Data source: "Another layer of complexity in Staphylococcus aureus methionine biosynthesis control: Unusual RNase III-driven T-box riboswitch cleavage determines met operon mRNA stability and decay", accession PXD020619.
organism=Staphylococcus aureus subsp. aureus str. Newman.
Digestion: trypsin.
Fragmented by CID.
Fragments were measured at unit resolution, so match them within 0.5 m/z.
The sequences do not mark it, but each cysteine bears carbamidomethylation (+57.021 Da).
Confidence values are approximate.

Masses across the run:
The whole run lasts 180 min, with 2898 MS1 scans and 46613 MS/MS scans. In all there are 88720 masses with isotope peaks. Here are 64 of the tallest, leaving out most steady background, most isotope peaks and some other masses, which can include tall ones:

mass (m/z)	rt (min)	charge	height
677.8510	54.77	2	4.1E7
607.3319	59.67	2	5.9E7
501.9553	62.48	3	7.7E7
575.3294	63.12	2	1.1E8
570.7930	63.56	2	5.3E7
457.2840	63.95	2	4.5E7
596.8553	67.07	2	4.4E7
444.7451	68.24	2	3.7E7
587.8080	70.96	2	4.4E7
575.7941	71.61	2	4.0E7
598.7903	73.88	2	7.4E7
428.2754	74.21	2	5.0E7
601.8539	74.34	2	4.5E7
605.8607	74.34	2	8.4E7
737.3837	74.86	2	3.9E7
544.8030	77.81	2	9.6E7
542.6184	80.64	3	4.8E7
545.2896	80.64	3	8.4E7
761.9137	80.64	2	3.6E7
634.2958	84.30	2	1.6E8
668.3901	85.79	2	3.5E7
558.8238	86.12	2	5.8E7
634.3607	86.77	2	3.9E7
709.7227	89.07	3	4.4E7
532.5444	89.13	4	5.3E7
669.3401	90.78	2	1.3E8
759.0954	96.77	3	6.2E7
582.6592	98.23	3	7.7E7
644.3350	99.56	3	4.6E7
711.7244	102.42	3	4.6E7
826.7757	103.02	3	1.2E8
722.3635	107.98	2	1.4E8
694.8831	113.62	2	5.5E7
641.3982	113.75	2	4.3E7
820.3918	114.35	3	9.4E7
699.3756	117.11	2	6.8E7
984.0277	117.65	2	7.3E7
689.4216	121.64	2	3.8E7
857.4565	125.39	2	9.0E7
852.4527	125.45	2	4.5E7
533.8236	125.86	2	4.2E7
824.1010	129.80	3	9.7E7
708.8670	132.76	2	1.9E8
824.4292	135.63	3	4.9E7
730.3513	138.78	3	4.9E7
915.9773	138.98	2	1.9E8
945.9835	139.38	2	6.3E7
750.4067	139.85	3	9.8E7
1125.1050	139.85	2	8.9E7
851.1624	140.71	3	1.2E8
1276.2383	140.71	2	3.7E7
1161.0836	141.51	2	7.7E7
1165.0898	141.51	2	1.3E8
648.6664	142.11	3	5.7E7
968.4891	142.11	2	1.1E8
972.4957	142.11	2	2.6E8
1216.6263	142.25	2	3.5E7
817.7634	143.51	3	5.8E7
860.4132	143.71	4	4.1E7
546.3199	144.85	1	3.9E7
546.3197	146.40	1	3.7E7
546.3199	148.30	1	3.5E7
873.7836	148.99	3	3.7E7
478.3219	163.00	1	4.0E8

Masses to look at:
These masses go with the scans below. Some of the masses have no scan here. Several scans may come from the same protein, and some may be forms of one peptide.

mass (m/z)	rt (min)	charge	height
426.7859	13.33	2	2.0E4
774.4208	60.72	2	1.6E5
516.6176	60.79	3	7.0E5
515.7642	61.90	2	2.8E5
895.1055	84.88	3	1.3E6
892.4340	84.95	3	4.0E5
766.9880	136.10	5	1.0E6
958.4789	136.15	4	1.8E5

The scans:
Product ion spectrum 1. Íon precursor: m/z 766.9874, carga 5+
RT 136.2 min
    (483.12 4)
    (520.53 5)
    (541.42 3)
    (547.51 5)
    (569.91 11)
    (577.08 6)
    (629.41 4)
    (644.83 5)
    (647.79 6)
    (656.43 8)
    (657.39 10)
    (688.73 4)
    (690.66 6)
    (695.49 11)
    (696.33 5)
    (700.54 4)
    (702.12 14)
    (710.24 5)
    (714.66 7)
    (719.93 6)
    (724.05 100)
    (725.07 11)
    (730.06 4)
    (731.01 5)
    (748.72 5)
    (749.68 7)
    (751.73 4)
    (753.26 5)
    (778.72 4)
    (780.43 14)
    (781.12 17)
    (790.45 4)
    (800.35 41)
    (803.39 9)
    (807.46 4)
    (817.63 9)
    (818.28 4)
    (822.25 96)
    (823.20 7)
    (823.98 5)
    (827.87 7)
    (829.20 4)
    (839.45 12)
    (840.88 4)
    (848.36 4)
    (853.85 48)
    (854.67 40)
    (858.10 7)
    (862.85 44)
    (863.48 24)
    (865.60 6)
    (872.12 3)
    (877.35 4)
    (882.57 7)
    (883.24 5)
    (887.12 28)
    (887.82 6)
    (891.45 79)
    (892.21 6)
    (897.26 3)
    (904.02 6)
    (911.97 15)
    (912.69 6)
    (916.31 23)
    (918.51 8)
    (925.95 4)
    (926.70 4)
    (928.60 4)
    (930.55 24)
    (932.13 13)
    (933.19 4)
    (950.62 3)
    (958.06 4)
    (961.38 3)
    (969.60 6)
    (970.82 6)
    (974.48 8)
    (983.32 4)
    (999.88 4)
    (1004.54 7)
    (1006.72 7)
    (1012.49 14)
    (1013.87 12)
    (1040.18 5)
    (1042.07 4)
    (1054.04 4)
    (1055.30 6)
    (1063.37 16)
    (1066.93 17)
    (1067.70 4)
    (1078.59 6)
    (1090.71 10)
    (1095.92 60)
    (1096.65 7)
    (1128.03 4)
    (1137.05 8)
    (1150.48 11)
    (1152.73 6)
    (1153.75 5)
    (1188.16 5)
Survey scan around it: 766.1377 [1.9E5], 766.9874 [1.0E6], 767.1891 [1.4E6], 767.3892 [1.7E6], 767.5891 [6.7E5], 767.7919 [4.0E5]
Fragment ions:
541.42	y5
656.43	y6 +D
803.39	y7 +F
918.51	y8 +D
724.05	y13^2
853.85	y15^2 +FL
911.97	y24^3
1012.49	y27^3 +DDA
1066.93	y28^3 +Y
1095.92	y29^3 +S
932.13	b17^2
1013.87	b18^2 +Y
1063.37	b19^2 +V
695.49	y12^2 or y18^3
780.43	b7-NH3 or y14^2
Proposed sequence: LGVNYSYDDATLLK(+8)DADYVFLGTK(+8)PHDFDALATR(+10) (99%)

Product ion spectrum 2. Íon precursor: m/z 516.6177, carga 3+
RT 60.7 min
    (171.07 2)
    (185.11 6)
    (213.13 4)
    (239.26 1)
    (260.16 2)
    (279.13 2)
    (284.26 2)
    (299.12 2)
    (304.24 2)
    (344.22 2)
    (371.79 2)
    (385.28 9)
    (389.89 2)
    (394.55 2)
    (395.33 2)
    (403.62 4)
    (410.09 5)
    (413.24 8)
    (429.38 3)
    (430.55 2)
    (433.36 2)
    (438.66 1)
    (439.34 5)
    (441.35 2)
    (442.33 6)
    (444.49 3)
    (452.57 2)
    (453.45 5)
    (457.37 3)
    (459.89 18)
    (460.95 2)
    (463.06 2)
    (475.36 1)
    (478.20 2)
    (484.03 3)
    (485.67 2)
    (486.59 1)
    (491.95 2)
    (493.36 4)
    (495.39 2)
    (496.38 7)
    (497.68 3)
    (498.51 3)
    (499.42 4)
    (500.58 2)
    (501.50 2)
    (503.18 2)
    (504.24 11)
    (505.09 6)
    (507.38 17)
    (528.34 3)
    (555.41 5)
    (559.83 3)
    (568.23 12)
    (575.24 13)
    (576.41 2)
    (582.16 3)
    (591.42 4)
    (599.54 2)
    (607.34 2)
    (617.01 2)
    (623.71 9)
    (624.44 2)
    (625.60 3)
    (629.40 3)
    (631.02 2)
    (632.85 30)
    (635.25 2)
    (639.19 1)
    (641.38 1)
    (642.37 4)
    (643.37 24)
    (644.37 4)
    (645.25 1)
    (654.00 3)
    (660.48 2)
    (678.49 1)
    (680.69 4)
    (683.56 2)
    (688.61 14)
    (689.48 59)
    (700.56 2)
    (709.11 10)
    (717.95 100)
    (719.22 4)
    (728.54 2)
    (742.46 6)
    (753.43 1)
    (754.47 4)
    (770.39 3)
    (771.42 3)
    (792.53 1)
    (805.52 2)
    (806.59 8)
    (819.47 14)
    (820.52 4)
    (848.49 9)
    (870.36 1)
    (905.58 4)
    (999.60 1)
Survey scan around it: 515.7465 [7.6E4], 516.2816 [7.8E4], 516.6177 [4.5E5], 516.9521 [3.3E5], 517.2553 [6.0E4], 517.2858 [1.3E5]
Fragment ions:
185.11	y1 +R(+10)
385.28	y3 +SI
643.37	y5 +EE
742.46	y6 +V
371.79	y6^2
568.23	y9^2 +K(+8)EQ
632.85	y10^2 +E
689.48	y11^2 +L
717.95	y12^2 +G
171.07	b2 +LG
284.26	b3 +L
413.24	b4 +E
806.59	b7 +K(+8)EQ
905.58	b8 +V
709.11	y12-H2O^2
644.37	y5 13C
Proposed sequence: LGLEK(+8)EQVEESIR(+10) (99%)

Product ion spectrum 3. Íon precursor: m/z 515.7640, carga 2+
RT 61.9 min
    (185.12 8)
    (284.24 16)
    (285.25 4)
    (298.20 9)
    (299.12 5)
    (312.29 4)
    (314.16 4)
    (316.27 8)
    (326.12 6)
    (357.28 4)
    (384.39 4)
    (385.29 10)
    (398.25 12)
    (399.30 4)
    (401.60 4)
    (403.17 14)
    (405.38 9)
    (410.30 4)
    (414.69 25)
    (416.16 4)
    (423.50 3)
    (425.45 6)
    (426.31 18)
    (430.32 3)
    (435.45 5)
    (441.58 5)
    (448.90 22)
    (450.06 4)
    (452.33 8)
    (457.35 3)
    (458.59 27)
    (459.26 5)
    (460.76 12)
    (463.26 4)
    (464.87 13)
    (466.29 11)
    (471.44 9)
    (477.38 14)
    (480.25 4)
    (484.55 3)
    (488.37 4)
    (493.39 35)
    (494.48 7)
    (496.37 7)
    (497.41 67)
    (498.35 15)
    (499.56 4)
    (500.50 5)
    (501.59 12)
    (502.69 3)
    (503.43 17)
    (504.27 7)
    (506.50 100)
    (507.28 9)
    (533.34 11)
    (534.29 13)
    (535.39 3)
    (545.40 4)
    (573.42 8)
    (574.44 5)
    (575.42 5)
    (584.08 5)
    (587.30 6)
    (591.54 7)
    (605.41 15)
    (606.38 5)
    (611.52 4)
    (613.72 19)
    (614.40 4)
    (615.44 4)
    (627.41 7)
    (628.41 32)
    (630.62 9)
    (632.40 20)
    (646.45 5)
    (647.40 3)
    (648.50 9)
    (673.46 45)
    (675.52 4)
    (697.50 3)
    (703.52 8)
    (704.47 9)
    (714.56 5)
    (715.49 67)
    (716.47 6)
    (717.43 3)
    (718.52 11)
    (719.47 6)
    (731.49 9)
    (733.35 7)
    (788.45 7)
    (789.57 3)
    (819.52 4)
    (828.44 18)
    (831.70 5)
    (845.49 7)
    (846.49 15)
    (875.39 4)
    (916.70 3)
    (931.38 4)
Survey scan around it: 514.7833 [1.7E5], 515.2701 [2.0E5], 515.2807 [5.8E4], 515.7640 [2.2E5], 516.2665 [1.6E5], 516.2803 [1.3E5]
Fragment ions:
426.31	y3 +QLR(+10)
497.41	y4 +A
628.41	y5 +M
715.49	y6 +S
316.27	b3 +SDL
403.17	b4 +S
534.29	b5 +M
605.41	b6 +A
733.35	b7 +Q
846.49	b8 +L
697.50	y6-H2O
385.29	b4-H2O
587.30	b6-H2O
298.20	b3-H2O or y2
828.44	y7 or b8-H2O
506.50	p-H2O^2
498.35	y4 13C
535.39	b5 13C
606.38	b6 13C
716.47	y6 13C
Proposed sequence: SDLSMAQLR(+10) (99%)

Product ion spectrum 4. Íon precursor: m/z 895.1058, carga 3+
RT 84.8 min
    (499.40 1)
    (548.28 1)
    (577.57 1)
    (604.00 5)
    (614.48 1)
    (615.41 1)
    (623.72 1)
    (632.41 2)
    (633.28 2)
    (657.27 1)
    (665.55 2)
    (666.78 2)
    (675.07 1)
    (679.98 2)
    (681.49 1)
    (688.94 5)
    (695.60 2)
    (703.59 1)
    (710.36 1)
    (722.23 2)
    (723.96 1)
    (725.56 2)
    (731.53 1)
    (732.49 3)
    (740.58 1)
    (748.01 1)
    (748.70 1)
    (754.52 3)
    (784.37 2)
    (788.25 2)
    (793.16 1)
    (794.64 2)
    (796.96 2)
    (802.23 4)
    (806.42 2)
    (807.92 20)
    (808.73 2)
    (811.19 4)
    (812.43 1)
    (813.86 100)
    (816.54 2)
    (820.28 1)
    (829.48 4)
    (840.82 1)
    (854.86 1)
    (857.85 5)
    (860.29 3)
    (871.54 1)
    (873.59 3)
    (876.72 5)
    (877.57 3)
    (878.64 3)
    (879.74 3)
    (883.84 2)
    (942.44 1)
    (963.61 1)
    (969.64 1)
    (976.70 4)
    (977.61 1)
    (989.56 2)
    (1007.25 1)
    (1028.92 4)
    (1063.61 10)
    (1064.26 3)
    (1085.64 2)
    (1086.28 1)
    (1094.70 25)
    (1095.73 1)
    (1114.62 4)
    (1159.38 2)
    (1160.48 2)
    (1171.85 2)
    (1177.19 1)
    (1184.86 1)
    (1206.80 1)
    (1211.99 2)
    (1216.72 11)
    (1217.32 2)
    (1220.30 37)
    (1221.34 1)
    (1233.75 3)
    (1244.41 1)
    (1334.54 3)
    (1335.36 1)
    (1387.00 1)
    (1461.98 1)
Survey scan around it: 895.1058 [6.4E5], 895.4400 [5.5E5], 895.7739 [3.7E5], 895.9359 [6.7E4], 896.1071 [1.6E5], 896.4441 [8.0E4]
Fragment ions:
976.70	y8
1063.61	y9 +S
1233.75	y11 +GI
1064.26	y20^2
1114.62	y21^2 +T
1171.85	y22^2 +N
1220.30	y23^2 +P
813.86	y23^3
754.52	b15^2
811.19	b16^2 +I
1028.92	b20^2
1159.38	b22^2 +NF
807.92	y23-H2O^3
1216.72	b23^2 or y11-NH3
977.61	y8 13C
Proposed sequence: IMPNTNAQVGHSVTGISFSNNFDPK(+8) (99%)

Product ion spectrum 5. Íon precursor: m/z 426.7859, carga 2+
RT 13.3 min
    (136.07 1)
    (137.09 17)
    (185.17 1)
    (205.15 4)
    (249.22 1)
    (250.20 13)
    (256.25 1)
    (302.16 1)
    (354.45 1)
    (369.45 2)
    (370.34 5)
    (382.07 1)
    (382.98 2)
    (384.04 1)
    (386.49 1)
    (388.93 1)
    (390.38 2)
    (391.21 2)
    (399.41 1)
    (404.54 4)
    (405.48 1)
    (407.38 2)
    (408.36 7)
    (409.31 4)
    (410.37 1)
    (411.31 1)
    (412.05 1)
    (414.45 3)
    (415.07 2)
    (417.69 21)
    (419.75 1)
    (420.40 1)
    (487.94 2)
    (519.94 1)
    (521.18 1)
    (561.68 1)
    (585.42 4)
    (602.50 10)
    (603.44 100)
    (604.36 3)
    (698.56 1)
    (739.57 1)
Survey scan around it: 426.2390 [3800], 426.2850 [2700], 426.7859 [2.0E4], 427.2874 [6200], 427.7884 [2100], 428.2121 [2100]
Fragment ions:
603.44	y5
370.34	y6^2 +K(+8)
250.20	b2 +IK(+8)
137.09	y1-H2O
585.42	y5-H2O
417.69	p-H2O^2
604.36	y5 13C
Proposed sequence: IK(+8)PHITK(+8) (98%)

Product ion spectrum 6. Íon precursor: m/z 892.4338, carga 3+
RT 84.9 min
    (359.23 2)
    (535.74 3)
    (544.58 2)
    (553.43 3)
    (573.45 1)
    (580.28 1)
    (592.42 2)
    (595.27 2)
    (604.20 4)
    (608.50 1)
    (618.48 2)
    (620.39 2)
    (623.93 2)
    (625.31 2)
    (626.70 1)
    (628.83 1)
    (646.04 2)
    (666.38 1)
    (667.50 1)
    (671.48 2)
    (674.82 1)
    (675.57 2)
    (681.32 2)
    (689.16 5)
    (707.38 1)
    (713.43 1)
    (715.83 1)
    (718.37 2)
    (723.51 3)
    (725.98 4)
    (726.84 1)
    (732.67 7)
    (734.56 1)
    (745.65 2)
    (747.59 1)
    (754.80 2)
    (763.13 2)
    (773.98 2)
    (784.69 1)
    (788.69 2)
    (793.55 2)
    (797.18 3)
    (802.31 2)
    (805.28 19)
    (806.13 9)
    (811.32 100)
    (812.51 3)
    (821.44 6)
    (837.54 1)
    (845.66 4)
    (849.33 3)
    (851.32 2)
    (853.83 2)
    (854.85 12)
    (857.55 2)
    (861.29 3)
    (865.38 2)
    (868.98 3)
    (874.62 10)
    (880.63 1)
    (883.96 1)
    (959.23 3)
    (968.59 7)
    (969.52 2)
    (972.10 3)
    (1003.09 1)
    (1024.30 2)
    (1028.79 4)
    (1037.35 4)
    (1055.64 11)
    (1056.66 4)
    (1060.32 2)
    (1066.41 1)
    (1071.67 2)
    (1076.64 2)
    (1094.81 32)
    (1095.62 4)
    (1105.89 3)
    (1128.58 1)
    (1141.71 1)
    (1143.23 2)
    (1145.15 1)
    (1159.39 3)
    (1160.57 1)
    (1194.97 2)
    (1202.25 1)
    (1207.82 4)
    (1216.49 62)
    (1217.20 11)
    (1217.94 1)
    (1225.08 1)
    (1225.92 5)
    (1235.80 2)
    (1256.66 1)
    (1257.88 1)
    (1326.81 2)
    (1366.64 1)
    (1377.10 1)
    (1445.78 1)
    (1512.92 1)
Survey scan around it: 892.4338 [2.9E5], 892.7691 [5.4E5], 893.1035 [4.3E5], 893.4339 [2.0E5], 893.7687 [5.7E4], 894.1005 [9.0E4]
Against scan 4, this peptide measures about 8.02 Da lighter. Recurring here: that scan's b20^2. Shifted by that mass, divided by the ion's charge: that scan's y8 to 968.59, y9 to 1055.64, y20^2 to 1060.32, y23^2 to 1216.49.
Fragment ions:
359.23	y3 +DPK
821.44	y7
968.59	y8 +F
1055.64	y9 +S
1060.32	y20^2
1216.49	y23^2 +PNT
671.48	b6
675.57	b13^2
725.98	b14^2 +T
854.85	b17^2 +GIS
1028.79	b20^2 +FSN
805.28	y23-H2O^3
811.32	b16^2 or y23^3
1056.66	y9 13C
Proposed sequence: IMPNTNAQVGHSVTGISFSNNFDPK (99%)

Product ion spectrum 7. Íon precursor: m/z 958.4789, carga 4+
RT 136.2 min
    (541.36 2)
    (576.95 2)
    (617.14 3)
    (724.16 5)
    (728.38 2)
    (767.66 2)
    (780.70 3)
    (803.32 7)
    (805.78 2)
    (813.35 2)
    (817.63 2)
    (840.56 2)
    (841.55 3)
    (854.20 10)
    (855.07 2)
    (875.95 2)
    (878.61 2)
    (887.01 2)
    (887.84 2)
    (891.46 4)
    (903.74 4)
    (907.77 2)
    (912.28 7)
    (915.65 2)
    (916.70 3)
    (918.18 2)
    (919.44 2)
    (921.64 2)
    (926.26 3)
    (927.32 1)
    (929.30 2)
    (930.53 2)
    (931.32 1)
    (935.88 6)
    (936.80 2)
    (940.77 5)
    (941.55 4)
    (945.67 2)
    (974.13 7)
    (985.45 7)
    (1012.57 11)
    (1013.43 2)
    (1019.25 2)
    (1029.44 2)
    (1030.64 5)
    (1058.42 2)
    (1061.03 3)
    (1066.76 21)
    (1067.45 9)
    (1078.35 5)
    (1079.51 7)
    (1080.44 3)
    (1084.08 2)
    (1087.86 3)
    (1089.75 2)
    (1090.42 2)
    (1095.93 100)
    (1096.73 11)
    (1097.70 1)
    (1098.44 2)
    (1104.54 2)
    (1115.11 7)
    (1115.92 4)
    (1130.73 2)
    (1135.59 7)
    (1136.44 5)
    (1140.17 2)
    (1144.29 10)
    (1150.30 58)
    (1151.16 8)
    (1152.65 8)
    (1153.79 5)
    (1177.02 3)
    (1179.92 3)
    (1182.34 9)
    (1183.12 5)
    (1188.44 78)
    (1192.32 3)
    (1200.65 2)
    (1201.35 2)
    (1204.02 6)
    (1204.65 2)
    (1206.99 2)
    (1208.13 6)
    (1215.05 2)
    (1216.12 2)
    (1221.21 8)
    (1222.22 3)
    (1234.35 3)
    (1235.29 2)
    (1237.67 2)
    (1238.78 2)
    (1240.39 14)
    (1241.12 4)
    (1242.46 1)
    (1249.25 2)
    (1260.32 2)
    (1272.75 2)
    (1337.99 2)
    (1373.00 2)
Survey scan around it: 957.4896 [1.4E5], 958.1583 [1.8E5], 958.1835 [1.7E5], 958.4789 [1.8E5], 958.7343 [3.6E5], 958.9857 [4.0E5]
The same neutral mass as scan 1, in a different charge state and at about the same time. Shared peaks include scan 1's y5, y7, y15^2, y27^3, y28^3 and y29^3.
Fragment ions:
541.36	y5
803.32	y7 +FD
1152.65	y10 +PHD
854.20	y15^2
1012.57	y27^3
1066.76	y28^3 +Y
1095.93	y29^3 +S
1150.30	y30^3 +Y
912.28	b8
1221.21	y32^3 or b22^2
1153.79	y10 13C
Proposed sequence: LGVNYSYDDATLLK(+8)DADYVFLGTK(+8)PHDFDALATR(+10) (99%)

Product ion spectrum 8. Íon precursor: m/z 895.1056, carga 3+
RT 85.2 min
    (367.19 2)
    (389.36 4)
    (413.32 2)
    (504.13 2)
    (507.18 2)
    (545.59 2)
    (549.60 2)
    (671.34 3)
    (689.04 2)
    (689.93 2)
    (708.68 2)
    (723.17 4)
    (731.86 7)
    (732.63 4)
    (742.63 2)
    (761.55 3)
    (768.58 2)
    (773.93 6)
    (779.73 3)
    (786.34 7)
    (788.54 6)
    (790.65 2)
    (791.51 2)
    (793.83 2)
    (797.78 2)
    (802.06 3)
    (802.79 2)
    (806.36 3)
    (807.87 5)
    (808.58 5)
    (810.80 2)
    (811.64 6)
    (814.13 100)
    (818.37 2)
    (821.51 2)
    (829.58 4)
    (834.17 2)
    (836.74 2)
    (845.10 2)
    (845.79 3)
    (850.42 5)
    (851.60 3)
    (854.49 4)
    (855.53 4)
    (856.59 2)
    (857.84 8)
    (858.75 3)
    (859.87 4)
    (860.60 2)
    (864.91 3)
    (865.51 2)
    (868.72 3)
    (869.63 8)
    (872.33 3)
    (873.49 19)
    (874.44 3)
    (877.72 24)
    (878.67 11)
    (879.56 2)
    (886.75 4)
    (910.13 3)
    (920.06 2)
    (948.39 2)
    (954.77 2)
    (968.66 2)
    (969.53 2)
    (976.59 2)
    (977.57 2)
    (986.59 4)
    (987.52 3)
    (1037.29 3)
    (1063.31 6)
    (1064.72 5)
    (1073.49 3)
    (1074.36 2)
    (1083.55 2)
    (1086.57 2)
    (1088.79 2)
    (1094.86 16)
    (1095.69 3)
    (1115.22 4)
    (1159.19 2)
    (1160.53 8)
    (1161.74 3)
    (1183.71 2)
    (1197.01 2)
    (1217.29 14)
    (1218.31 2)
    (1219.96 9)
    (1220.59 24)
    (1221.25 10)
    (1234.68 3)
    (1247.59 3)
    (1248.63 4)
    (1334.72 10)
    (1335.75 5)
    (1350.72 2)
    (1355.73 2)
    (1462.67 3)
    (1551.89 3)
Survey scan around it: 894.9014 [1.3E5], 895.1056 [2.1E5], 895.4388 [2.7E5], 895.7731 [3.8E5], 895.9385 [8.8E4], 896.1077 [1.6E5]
Same precursor as scan 4 and at about the same time. Recurring here: that scan's b22^2, y23^2 and y23^3.
Fragment ions:
1334.72	y12
1220.59	y23^2
814.13	y23^3
671.34	b6
854.49	b17^2
1159.19	b22^2
857.84	y16^2 or y24^3
1335.75	y12 13C
Proposed sequence: IMPNTNAQVGHSVTGISFSNNFDPK(+8) (65%)

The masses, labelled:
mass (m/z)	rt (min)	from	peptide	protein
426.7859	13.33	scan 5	IK(+8)PHITK(+8)	proC
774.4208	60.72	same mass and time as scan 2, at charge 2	LGLEK(+8)EQVEESIR(+10)	proC
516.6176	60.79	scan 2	LGLEK(+8)EQVEESIR(+10)	proC
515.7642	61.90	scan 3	SDLSMAQLR(+10)	proC
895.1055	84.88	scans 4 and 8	IMPNTNAQVGHSVTGISFSNNFDPK(+8)	proC
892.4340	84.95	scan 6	IMPNTNAQVGHSVTGISFSNNFDPK	proC
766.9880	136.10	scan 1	LGVNYSYDDATLLK(+8)DADYVFLGTK(+8)PHDFDALATR(+10)	proC
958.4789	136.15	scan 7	LGVNYSYDDATLLK(+8)DADYVFLGTK(+8)PHDFDALATR(+10)	proC

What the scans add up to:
- Scans 1, 2, 3, 4, 5, 6 and 7: 5 peptides of Pyrroline-5-carboxylate reductase (proC, Q99TZ0). These scans cover residues 48-88, 117-141, 192-204 and 217-225 of its 271 residues. Scan 8 may belong here too.